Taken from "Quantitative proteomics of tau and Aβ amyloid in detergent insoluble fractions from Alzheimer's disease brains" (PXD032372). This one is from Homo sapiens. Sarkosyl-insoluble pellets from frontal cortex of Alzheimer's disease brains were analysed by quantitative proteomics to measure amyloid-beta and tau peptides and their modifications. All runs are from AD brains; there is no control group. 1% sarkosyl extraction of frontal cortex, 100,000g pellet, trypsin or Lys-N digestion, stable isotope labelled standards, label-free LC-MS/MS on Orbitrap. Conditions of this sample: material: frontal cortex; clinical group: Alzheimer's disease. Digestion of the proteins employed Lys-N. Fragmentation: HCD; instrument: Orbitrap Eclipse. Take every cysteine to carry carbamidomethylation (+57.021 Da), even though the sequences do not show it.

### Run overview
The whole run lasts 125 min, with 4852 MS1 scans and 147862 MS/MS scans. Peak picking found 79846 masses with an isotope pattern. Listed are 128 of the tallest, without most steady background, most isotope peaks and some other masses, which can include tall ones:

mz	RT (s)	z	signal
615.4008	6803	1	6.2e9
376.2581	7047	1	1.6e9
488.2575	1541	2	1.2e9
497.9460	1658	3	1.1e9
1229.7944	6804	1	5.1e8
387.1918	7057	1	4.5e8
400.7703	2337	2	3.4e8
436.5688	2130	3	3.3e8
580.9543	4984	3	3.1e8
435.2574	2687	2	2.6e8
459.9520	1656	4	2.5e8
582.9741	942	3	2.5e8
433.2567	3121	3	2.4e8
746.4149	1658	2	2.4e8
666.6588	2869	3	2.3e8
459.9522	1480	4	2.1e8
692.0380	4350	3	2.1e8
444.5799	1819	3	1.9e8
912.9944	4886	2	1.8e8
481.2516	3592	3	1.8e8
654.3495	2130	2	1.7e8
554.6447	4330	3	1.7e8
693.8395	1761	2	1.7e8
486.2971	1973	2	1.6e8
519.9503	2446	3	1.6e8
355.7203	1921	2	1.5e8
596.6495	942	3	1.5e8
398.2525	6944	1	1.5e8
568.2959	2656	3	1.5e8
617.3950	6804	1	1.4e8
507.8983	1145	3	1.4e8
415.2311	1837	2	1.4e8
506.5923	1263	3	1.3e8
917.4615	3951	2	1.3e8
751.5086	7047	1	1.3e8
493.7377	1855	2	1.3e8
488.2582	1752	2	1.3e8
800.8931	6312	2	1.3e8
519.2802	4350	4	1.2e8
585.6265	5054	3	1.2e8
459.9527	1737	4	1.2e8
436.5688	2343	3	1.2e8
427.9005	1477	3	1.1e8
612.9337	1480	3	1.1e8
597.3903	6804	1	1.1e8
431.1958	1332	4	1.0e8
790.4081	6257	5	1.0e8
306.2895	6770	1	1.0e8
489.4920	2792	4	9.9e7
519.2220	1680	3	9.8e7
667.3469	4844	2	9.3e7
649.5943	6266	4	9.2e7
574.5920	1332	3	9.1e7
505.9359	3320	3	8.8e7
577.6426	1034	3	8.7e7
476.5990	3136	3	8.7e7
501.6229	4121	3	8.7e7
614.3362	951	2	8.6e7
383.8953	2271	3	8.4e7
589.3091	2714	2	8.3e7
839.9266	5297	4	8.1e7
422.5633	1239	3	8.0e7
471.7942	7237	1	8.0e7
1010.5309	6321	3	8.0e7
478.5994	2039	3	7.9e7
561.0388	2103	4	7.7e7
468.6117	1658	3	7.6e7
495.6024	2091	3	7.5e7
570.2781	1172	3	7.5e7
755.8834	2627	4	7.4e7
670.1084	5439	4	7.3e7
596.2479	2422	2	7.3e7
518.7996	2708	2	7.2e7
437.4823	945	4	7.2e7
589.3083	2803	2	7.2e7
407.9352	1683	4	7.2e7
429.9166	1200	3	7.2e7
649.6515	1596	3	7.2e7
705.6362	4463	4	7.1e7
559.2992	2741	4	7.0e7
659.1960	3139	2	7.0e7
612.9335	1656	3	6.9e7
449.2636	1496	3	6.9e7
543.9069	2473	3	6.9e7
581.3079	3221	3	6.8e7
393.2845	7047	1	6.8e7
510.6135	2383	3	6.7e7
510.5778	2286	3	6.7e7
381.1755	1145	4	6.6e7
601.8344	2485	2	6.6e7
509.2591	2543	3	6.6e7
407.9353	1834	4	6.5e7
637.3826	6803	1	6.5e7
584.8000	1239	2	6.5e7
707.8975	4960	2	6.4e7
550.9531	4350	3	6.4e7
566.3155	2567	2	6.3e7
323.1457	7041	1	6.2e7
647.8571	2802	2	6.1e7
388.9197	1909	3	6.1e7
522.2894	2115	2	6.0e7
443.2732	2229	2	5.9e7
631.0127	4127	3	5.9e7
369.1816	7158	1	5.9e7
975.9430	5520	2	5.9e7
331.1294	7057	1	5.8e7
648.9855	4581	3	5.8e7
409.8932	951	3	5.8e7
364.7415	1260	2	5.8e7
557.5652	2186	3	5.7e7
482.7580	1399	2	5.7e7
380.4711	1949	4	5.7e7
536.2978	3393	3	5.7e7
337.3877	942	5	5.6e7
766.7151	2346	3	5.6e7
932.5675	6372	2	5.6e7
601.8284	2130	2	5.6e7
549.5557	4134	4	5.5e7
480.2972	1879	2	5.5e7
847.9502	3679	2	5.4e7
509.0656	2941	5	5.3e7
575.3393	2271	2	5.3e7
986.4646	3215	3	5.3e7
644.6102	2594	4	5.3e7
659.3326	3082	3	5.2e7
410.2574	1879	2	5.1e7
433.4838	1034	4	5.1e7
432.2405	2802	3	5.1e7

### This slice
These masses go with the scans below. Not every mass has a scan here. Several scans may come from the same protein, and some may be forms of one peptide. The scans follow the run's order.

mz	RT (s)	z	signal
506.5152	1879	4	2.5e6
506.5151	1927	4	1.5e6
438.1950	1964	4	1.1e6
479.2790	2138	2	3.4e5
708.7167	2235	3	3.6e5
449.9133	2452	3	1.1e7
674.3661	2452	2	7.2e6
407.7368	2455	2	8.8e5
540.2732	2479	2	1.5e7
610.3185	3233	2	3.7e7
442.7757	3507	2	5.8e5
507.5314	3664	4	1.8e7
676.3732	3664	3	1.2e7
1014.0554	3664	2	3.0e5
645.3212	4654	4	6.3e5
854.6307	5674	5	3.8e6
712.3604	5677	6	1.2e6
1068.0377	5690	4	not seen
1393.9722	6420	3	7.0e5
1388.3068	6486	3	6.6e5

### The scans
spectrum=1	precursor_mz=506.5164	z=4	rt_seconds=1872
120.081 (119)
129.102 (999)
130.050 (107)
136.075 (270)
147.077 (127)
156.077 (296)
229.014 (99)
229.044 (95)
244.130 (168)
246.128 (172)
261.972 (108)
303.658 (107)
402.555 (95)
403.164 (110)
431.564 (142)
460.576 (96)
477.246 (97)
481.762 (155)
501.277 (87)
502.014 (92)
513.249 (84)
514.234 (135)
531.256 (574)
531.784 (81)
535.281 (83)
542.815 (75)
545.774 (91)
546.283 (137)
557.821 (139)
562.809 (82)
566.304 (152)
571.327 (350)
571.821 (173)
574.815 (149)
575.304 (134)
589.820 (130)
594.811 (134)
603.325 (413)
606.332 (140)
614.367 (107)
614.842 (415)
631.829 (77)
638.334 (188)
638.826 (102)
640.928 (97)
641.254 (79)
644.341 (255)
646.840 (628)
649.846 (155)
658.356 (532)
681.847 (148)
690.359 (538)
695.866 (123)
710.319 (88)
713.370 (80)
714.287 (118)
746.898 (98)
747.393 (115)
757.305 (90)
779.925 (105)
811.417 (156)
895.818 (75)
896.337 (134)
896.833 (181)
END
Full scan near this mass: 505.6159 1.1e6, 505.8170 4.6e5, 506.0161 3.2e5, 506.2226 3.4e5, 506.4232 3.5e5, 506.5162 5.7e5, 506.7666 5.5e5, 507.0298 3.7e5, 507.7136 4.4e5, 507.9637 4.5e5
Peptide candidates: {"KCIELSSGSVKLM[Oxidation]RERN": "fairly high"}
Ions assigned:
244.130  internal GSV
402.555  y10(3+)
403.164  internal CIE
431.564  y11(3+)
460.576  y12(3+)
481.762  y7(2+)
502.014  parent-H2O(4+)
513.249  b4-H2O
514.234  b4-NH3
531.256  b4
542.815  y9-CH4SO(2+)
566.304  y9-NH3(2+)
571.327  y10-CH4SO(2+)
574.815  y9(2+)
594.811  y10-NH3(2+)
603.325  y10(2+)
614.842  y11-CH4SO(2+)
638.334  y11-NH3(2+)
644.341  b5
646.840  y11(2+)
658.356  y12-CH4SO(2+)
681.847  y12-NH3(2+)
690.359  y12(2+)
713.370  b6-H2O
746.898  y13(2+)
747.393  y13(2+)+i
811.417  y14(2+)

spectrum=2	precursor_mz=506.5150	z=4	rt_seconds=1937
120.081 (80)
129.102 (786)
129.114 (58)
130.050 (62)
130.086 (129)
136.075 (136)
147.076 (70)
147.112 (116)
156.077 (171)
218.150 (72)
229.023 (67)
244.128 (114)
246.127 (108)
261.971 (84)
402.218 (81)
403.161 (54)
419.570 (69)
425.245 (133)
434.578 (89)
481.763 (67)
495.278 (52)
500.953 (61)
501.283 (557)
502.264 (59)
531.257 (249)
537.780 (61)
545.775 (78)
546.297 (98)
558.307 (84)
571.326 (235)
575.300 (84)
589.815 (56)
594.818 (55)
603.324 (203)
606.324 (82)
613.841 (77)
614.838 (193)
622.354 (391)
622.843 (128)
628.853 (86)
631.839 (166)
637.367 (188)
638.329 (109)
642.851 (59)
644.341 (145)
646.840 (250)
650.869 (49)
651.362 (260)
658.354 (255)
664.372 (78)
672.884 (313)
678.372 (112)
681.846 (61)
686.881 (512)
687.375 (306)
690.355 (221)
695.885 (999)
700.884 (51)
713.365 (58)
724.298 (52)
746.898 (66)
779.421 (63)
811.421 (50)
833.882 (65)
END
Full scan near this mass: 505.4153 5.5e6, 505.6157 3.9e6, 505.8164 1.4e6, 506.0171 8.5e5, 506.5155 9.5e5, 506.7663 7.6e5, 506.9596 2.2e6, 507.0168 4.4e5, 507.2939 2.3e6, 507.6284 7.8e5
Same precursor as scan 1. The peaks in common include that scan's b4, b5, y7(2+), y10(2+), y11(2+), y12(2+), y13(2+) and y14(2+).
Peptide candidates: {"KCIELSSGSVKLM[Oxidation]RERN": "fairly high"}
Ions assigned:
129.114  imm R
402.218  b3
481.763  y7(2+)
502.264  parent-NH3(4+)
531.257  b4
571.326  y10-CH4SO(2+)
603.324  y10(2+)
614.838  y11-CH4SO(2+)
638.329  y11-NH3(2+)
642.851  b12-H2O(2+)
644.341  b5
646.840  y11(2+)
658.354  y12-CH4SO(2+)
681.846  y12-NH3(2+)
690.355  y12(2+)
713.365  b6-H2O
746.898  y13(2+)
779.421  y14-CH4SO(2+)
811.421  y14(2+)

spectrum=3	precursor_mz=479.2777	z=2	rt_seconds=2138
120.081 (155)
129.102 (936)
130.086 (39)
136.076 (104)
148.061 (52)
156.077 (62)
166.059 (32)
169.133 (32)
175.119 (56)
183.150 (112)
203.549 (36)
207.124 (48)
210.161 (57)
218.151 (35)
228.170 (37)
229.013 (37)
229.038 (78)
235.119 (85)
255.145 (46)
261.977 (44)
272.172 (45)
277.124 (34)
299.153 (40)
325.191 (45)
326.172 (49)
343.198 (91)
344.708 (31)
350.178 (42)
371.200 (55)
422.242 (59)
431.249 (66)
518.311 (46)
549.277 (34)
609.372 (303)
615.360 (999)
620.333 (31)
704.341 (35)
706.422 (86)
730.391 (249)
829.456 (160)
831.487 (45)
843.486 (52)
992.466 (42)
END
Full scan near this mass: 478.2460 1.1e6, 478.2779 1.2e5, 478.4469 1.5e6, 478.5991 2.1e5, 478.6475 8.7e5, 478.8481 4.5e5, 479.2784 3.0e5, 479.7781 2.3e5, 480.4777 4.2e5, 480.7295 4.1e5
Peptide candidates: {"KVDPVFPR": "high"}
Ions assigned:
120.081  imm F
175.119  y1
210.161  b2-H2O
228.170  b2
255.145  y2-NH3
272.172  y2
325.191  b3-H2O
326.172  b3-NH3
343.198  b3
422.242  b4-H2O
518.311  y4
615.360  y5
730.391  y6
829.456  y7

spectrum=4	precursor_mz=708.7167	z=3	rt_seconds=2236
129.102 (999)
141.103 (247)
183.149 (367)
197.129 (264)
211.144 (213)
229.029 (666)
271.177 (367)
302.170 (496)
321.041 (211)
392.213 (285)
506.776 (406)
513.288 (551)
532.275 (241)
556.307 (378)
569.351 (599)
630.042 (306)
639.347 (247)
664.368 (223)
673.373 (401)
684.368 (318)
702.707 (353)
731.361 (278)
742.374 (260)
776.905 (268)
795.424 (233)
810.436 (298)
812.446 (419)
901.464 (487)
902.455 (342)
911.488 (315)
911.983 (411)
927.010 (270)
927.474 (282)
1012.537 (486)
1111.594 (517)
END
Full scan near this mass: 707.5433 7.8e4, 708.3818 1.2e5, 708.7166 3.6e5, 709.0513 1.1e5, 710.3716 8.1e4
Peptide candidates: {"KAAPTASGKAEPLAVGKEDPVS with an M+1 precursor": "fairly high"}
Ions assigned:
271.177  b3
302.170  y3
506.776  b11(2+)
556.307  y11(2+)
684.368  b8
702.707  parent-NH3(3+)
731.361  y7
795.424  b9-NH3
901.464  y9
911.488  b19(2+)
911.983  b19(2+)+i
1012.537  b11
1111.594  y11

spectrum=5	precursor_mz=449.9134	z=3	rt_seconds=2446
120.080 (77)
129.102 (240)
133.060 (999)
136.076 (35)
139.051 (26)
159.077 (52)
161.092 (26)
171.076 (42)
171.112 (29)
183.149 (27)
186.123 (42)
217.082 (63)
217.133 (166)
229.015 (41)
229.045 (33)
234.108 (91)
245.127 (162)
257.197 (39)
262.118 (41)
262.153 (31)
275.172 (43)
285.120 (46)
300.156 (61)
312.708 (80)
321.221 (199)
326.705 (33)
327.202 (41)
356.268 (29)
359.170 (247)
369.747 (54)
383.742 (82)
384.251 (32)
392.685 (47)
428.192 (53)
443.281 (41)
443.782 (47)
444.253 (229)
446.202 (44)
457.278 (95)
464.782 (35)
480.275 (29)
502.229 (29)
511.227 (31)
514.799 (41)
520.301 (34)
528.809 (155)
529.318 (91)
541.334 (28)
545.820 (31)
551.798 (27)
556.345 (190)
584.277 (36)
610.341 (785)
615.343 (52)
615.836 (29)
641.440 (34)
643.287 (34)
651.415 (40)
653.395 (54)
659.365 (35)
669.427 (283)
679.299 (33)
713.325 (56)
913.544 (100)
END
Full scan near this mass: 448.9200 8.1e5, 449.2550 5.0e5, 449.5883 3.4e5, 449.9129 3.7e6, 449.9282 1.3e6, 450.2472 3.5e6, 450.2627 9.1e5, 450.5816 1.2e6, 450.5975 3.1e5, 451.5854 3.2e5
Peptide candidates: {"KKVAEIPFNSTN": "high"}
Ions assigned:
120.080  imm F
129.102  b2(2+)
133.060  y1
217.082  y2-NH3
234.108  y2
257.197  b2
300.156  internal VAE
326.705  b6-NH3(2+)
356.268  b3
359.170  internal PFN
383.742  b7(2+)
446.202  internal PFNS
457.278  b8(2+)
556.345  b5
651.415  b6-H2O
669.427  b6
679.299  y6
913.544  b8

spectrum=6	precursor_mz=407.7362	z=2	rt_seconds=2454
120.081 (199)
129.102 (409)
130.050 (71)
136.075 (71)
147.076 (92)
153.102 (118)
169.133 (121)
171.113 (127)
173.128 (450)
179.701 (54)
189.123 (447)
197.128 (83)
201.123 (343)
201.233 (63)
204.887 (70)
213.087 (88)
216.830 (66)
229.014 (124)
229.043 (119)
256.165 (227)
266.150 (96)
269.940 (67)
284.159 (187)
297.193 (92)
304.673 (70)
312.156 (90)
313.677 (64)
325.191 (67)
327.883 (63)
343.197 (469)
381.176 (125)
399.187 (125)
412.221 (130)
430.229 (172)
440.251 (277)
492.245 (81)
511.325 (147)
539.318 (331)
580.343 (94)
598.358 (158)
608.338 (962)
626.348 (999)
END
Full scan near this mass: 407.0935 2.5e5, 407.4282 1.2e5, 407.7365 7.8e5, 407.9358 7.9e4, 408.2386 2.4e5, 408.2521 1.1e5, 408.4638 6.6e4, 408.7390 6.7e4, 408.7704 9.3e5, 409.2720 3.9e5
Peptide candidates: {"KVDPVSLG": "medium"}
Ions assigned:
169.133  internal PV-CO
171.113  y2-H2O
173.128  internal SL-CO
189.123  y2
197.128  internal PV
201.123  internal SL
213.087  internal DP
266.150  internal PVS-H2O
284.159  internal PVS
304.673  b6-H2O(2+)
312.156  internal VDP
313.677  b6(2+)
325.191  b3-H2O
343.197  b3
399.187  internal DPVS
440.251  b4
511.325  a5
539.318  b5
598.358  a6
608.338  b6-H2O
626.348  b6

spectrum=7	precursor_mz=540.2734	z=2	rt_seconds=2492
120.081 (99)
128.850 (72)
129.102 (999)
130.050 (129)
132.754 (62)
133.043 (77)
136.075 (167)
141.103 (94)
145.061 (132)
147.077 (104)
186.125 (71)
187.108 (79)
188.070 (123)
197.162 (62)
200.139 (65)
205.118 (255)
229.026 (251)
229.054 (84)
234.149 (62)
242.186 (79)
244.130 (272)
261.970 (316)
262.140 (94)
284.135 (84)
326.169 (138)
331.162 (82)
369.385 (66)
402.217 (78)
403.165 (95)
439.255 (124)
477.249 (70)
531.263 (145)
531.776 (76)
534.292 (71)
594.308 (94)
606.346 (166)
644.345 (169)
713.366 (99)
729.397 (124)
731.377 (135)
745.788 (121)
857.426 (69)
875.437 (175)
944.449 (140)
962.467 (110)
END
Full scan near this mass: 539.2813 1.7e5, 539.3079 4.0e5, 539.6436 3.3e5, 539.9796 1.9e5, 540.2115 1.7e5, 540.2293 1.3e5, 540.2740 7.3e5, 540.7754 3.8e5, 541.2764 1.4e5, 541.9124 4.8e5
Compared with scan 2, the neutral mass is about 943.50 Da lighter. Shared peaks include scan 2's b3, b4 and b5.
Peptide candidates: {"KCIELSSGSV": "high"}
Ions assigned:
133.043  imm C(cam)
187.108  y2-H2O
205.118  y2
244.130  y3-H2O
262.140  y3
331.162  y4-H2O
402.217  b3
403.165  internal CIE
531.263  b4
644.345  b5
713.366  b6-H2O
731.377  b6
857.426  b8-H2O
875.437  b8
944.449  b9-H2O
962.467  b9

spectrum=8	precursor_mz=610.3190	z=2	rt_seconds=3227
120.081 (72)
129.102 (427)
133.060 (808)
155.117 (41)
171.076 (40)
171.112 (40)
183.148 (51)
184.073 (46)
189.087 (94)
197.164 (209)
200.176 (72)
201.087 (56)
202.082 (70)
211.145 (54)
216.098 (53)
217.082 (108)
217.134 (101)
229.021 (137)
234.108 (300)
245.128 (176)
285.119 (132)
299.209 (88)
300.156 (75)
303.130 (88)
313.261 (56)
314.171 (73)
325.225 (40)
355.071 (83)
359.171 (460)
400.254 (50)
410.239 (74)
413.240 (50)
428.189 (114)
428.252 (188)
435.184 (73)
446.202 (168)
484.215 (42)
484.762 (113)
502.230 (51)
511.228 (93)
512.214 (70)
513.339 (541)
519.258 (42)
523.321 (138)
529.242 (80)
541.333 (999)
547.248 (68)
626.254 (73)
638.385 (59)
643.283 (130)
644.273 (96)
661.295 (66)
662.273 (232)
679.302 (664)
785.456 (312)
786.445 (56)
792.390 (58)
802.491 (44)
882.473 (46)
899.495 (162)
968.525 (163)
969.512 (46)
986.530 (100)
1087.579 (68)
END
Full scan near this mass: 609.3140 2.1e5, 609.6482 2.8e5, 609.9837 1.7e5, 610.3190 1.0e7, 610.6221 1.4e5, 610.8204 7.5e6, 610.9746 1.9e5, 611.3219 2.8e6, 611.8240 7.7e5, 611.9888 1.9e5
Compared with scan 5, the neutral mass is about 128.09 Da lighter. Recurring here: that scan's y1, y2 and y6. Shifted by that mass: scan 5's b5 to 428.252 (b4 here), b6 to 541.333 (b5 here), b8 to 785.456 (b7 here).
Peptide candidates: {"KVAEIPFNSTN": "high"}
Ions assigned:
120.081  imm F
133.060  y1
171.076  internal ST-H2O
171.112  internal VA
184.073  internal NS-H2O
189.087  internal ST
200.176  a2
201.087  internal AE
202.082  internal NS
211.145  b2-NH3
216.098  y2-H2O
217.082  y2-NH3
217.134  internal PF-CO
234.108  y2
245.128  internal PF
299.209  b3
300.156  internal VAE
303.130  y3-H2O
314.171  internal AEI
359.171  internal PFN
400.254  a4
410.239  b4-H2O
413.240  internal VAEI
428.252  b4
435.184  y4
446.202  internal PFNS
484.762  b9-H2O(2+)
513.339  a5
523.321  b5-H2O
541.333  b5
547.248  internal PFNST
638.385  b6
661.295  y6-H2O
662.273  y6-NH3
679.302  y6
785.456  b7
792.390  y7
882.473  b8-NH3
899.495  b8
968.525  b9-H2O
969.512  b9-NH3
986.530  b9
1087.579  b10

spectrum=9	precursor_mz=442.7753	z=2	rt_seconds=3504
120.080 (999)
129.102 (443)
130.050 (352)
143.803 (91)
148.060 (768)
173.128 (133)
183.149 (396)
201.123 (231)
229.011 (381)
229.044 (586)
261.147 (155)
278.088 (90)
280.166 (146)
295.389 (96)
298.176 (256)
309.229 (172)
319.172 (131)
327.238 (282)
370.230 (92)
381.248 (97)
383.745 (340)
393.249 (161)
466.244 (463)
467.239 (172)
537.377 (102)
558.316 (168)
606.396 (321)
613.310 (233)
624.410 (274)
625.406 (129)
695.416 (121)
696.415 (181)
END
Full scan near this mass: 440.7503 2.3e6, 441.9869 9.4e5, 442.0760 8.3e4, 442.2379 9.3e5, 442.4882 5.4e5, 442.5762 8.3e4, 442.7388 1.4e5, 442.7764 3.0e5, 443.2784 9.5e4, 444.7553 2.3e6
Peptide candidates: {"KVVPLSLE": "high"}
Ions assigned:
130.050  y1-H2O
148.060  y1
261.147  y2
280.166  internal PLS-H2O
298.176  internal PLS
309.229  b3-H2O
327.238  b3
537.377  b5
558.316  y5
606.396  b6-H2O
624.410  b6

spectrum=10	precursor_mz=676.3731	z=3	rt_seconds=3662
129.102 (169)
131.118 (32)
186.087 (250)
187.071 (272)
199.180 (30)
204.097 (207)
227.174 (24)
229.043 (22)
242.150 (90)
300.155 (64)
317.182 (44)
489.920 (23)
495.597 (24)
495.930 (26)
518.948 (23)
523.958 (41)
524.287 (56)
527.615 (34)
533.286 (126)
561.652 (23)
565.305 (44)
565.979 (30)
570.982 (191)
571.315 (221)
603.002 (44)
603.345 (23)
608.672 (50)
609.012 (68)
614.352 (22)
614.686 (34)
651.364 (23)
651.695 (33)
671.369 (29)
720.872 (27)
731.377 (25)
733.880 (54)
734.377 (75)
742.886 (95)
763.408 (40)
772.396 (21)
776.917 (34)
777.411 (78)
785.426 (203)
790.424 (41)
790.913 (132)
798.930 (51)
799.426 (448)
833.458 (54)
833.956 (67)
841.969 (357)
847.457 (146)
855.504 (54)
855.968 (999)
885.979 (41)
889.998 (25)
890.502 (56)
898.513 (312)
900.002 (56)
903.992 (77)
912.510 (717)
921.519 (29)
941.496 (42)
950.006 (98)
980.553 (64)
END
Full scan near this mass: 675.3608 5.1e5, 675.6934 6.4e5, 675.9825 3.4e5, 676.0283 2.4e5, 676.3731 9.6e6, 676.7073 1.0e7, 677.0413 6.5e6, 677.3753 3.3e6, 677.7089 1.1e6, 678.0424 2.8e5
Peptide candidates: {"KGAPERILDRCSTILLQG": "fairly high"}
Ions assigned:
186.087  y2-H2O
187.071  y2-NH3
199.180  internal IL-CO
204.097  y2
227.174  internal IL
242.150  internal LQ
300.155  y3-NH3
317.182  y3
524.287  y9(2+)
733.880  b13-H2O(2+)
734.377  b13-NH3(2+)
742.886  b13(2+)
790.424  b14-H2O(2+)
790.913  b14-NH3(2+)
799.426  b14(2+)
847.457  b15-NH3(2+)
855.968  b15(2+)
885.979  y15(2+)
903.992  b16-NH3(2+)
912.510  b16(2+)
941.496  y17-NH3(2+)
950.006  y17(2+)
980.553  b9

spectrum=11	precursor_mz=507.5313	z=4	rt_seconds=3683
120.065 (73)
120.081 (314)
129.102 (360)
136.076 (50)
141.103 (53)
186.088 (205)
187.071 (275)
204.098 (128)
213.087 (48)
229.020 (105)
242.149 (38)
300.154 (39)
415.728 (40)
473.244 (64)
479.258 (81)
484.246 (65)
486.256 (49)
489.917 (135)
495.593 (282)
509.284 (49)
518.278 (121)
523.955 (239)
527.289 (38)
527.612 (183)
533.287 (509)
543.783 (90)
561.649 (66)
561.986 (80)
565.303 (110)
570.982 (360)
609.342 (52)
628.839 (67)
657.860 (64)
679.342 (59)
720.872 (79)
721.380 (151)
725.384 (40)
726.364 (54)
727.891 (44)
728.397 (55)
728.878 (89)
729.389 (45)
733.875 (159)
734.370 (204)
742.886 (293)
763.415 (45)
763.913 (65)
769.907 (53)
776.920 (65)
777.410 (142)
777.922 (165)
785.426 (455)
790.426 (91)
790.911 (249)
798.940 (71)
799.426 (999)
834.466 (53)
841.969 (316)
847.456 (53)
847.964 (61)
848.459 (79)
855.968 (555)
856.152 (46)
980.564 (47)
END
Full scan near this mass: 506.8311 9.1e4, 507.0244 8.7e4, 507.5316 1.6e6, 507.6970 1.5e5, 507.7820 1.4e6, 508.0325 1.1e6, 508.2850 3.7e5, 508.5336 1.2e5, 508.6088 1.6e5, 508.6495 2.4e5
Same neutral mass as scan 10, in a different charge state and at about the same time. Recurring here: scan 10's b13(2+), b14(2+), b15(2+) and y2.
Peptide candidates: {"KGAPERILDRCSTILLQG": "fairly high"}
Ions assigned:
120.081  b3-H2O(2+)
186.088  y2-H2O
187.071  y2-NH3
204.098  y2
242.149  internal LQ
300.154  y3-NH3
495.593  b13(3+)
533.287  b14(3+)
570.982  b15(3+)
733.875  b13-H2O(2+)
734.370  b13-NH3(2+)
742.886  b13(2+)
790.426  b14-H2O(2+)
790.911  b14-NH3(2+)
799.426  b14(2+)
847.456  b15-NH3(2+)
847.964  b15-NH3(2+)+i
848.459  b15-NH3(2+)+2i
855.968  b15(2+)

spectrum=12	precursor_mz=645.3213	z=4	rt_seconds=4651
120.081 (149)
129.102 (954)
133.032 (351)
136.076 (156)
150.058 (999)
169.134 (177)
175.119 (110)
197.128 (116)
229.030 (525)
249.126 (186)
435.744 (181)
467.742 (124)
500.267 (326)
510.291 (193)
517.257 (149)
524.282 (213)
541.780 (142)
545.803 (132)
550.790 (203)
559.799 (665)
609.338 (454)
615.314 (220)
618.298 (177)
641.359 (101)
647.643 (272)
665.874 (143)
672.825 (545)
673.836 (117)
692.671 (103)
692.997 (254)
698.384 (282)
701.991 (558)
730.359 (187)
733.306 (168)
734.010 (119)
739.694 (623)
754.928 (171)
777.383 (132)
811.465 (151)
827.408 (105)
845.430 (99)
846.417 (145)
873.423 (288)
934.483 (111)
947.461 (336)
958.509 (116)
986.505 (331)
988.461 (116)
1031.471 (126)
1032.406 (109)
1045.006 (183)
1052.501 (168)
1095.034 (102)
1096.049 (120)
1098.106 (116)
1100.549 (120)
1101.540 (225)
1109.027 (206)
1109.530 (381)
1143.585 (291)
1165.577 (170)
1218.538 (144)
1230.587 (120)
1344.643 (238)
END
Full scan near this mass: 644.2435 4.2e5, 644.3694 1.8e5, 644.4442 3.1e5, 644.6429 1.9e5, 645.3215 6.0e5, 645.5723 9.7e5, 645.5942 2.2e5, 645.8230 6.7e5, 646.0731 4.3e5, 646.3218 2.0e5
Peptide candidates: {"KYQLSIHETEDPNDNRYLLVM": "high"}
Ions assigned:
136.076  imm Y
150.058  y1
249.126  y2
435.744  b7(2+)
500.267  b8(2+)
541.780  b9-H2O(2+)
550.790  b9(2+)
615.314  b10(2+)
647.643  b16(3+)
672.825  b11(2+)
701.991  b17(3+)
739.694  b18(3+)
777.383  b19(3+)
1052.501  b17(2+)
1109.027  b18(2+)
1109.530  b18(2+)+i
1165.577  b19(2+)
1344.643  b11

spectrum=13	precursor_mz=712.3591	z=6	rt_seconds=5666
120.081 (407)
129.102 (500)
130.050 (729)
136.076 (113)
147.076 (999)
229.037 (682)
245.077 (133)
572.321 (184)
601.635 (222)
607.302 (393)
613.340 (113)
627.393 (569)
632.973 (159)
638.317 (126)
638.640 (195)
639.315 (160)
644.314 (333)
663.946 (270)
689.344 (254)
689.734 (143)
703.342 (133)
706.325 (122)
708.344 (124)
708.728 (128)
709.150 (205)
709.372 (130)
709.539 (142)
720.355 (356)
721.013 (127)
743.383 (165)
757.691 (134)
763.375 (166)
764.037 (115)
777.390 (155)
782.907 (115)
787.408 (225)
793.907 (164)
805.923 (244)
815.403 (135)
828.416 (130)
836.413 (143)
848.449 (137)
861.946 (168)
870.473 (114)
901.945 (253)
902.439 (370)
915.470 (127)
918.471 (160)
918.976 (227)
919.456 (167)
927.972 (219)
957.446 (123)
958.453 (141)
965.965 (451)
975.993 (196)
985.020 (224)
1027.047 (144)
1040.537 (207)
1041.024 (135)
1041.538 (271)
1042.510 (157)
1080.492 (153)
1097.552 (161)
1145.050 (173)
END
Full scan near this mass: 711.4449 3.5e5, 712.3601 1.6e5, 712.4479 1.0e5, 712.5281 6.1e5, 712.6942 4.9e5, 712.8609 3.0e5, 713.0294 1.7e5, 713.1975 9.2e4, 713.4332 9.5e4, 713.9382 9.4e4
Peptide candidates: {"KACVIHGTDLKDFTSEQIDEILQNHTEIVFARTSPQQ": "fairly high"}
Ions assigned:
120.081  imm F
130.050  y1-NH3
147.076  y1
572.321  b5
601.635  b16(3+)
644.314  b17(3+)
709.372  b6
720.355  b19(3+)
743.383  b13(2+)
763.375  b20(3+)
787.408  y7
793.907  b14(2+)
828.416  b15-H2O(2+)
901.945  b16(2+)
902.439  b16(2+)+i
919.456  b24(3+)
957.446  b17-NH3(2+)
965.965  b17(2+)

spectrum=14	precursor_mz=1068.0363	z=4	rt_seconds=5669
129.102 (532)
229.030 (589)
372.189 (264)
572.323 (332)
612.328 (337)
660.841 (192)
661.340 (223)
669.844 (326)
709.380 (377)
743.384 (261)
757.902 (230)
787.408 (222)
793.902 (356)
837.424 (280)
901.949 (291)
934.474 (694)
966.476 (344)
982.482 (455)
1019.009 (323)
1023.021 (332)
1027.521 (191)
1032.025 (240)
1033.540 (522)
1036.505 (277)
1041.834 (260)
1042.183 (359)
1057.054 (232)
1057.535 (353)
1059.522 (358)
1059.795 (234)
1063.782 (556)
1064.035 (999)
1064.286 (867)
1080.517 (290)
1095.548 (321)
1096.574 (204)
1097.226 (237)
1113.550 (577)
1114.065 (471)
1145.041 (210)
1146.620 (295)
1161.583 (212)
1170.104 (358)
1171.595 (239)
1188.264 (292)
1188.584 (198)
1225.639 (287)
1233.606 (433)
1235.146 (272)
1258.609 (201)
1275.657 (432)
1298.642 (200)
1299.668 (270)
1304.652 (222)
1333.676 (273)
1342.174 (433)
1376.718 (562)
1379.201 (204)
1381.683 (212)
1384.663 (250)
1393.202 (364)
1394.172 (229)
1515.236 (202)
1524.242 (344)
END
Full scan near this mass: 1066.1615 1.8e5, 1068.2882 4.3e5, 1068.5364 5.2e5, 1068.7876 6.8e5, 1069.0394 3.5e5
Same neutral mass as scan 13, at another charge and at about the same time. The peaks in common include scan 13's b5, b6, b13(2+), b14(2+), b16(2+) and y7.
Peptide candidates: {"KACVIHGTDLKDFTSEQIDEILQNHTEIVFARTSPQQ": "high"}
Ions assigned:
372.189  y3
572.323  b5
612.328  b11(2+)
660.841  b12-H2O(2+)
661.340  b12-NH3(2+)
669.844  b12(2+)
709.380  b6
743.384  b13(2+)
787.408  y7
793.902  b14(2+)
837.424  b15(2+)
901.949  b16(2+)
934.474  y8
982.482  b9
1033.540  y9
1041.834  b27(3+)
1063.782  parent-NH3(4+)
1064.035  parent-NH3(4+)+i
1064.286  parent-NH3(4+)+2i
1095.548  b10
1096.574  y28(3+)
1113.550  y19(2+)
1146.620  y10
1161.583  b30(3+)
1170.104  y20(2+)
1225.639  y21-NH3(2+)
1275.657  y11
1298.642  y22(2+)
1333.676  y23-NH3(2+)
1342.174  y23(2+)
1376.718  y12
1515.236  y26-NH3(2+)

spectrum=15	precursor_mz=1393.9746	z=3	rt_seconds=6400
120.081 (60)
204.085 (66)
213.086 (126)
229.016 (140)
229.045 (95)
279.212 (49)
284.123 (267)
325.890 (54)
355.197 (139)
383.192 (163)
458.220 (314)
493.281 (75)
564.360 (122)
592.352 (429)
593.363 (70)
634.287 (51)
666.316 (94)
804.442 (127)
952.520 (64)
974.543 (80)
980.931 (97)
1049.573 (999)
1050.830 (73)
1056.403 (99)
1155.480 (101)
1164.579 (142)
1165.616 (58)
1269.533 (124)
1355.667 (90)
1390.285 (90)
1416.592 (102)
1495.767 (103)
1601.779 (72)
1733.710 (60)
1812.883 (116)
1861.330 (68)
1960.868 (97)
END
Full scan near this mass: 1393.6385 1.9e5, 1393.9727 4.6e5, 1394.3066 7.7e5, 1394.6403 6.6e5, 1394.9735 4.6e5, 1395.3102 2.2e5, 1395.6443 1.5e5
Peptide candidates: {"KGFAFDCDDVNFTTDNLCFVGLM[Oxidation]SMIDPPRAAVPDAVG with an M+1 precursor": "medium", "KGFAFDCDDVNFTTDNLCFVGLMSM[Oxidation]IDPPRAAVPDAVG with an M+1 precursor": "very low"}
Too few site-determining ions to place the modification firmly.
Ions assigned under the best match:
120.081  imm F
213.086  internal DP
284.123  internal PDA
383.192  internal AVPD
458.220  y5
592.352  internal PPRAAV
666.316  b6
952.520  y10
980.931  b17(2+)
1049.573  y11
1056.403  b9
1155.480  b10
1164.579  y12
1269.533  b11
1416.592  b12
1495.767  y15
1733.710  b15
1812.883  y18
1861.330  b33(2+)
1960.868  b17

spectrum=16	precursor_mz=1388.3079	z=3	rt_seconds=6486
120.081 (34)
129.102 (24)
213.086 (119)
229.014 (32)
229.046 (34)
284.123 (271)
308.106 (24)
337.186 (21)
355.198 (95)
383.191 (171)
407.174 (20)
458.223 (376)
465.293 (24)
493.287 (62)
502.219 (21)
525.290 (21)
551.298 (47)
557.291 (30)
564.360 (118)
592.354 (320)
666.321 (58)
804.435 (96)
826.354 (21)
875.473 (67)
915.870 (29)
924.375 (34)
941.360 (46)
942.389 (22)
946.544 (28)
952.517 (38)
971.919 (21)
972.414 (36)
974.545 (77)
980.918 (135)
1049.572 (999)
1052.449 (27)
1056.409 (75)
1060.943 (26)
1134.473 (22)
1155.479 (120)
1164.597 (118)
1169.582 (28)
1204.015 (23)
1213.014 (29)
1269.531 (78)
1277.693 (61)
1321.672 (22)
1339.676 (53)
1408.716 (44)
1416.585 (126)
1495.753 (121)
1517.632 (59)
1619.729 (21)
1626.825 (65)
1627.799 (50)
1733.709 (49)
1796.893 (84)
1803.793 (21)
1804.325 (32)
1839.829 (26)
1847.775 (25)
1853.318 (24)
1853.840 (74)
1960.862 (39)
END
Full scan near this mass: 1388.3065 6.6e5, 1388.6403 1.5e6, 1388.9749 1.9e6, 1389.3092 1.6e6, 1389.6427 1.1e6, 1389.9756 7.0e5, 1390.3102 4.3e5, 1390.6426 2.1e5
Peptide candidates: {"KGFAFDCDDVNFTTDNLCFVGLMSMIDPPRAAVPDAVG": "high"}
Ions assigned:
120.081  imm F
213.086  internal DP
284.123  internal PDA
308.106  internal CF
383.191  internal AVPD
407.174  internal CFV
458.223  y5
493.287  internal PPRAA
525.290  y11(2+)
551.298  b5
557.291  y6
592.354  internal PPRAAV
666.321  b6
826.354  b7
915.870  b16-NH3(2+)
924.375  b16(2+)
952.517  y10
971.919  b17-H2O(2+)
972.414  b17-NH3(2+)
980.918  b17(2+)
1049.572  y11
1056.409  b9
1060.943  b18(2+)
1134.473  b19(2+)
1155.479  b10
1164.597  y12
1204.015  b21-NH3(2+)
1269.531  b11
1277.693  y13
1408.716  y14
1416.585  b12
1495.753  y15
1517.632  b13
1733.709  b15
1796.893  y18
1803.793  b32(2+)
1847.775  b16
1853.318  b33(2+)
1960.862  b17

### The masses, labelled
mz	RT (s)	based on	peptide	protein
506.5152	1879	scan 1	KCIELSSGSVKLM[Oxidation]RERN	ATP1A3
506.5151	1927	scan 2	KCIELSSGSVKLM[Oxidation]RERN	ATP1A3
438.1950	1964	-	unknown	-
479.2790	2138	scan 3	KVDPVFPR	GPRIN1
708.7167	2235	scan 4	KAAPTASGKAEPLAVGKEDPVS with an M+1 precursor	GPRIN1
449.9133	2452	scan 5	KKVAEIPFNSTN	ATP1A3
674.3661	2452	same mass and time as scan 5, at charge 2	KKVAEIPFNSTN	ATP1A3
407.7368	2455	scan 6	KVDPVSLG (uncertain)	GPRIN1, if the peptide is right
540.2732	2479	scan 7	KCIELSSGSV	ATP1A3
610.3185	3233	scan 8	KVAEIPFNSTN	ATP1A3 (or a close relative)
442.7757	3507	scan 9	KVVPLSLE	GPRIN1
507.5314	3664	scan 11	KGAPERILDRCSTILLQG	ATP1A3
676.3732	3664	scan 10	KGAPERILDRCSTILLQG	ATP1A3
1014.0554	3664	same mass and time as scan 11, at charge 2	KGAPERILDRCSTILLQG	ATP1A3
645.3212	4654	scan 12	KYQLSIHETEDPNDNRYLLVM	ATP1A3
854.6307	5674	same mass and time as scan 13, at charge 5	KACVIHGTDLKDFTSEQIDEILQNHTEIVFARTSPQQ	ATP1A3
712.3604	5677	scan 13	KACVIHGTDLKDFTSEQIDEILQNHTEIVFARTSPQQ	ATP1A3
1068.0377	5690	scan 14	KACVIHGTDLKDFTSEQIDEILQNHTEIVFARTSPQQ	ATP1A3
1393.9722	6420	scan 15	KGFAFDCDDVNFTTDNLCFVGLM[Oxidation]SMIDPPRAAVPDAVG with an M+1 precursor (site uncertain)	ATP1A3
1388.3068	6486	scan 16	KGFAFDCDDVNFTTDNLCFVGLMSMIDPPRAAVPDAVG	ATP1A3

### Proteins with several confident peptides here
- Scans 1, 2, 5, 7, 8, 10, 11, 12, 13, 14, 15 and 16: 8 peptides of Sodium/potassium-transporting ATPase subunit alpha-3 (ATP1A3, P13637). These scans cover residues 448-515, 557-594 and 651-687 of its 1013 residues. 1 of the peptides could also come from a close relative.
- Scans 3, 4 and 9: 3 peptides of G protein-regulated inducer of neurite outgrowth 1 (GPRIN1, Q7Z2K8). These scans cover residues 248-255, 534-555 and 709-716 of its 1008 residues. Scan 6 may belong here too.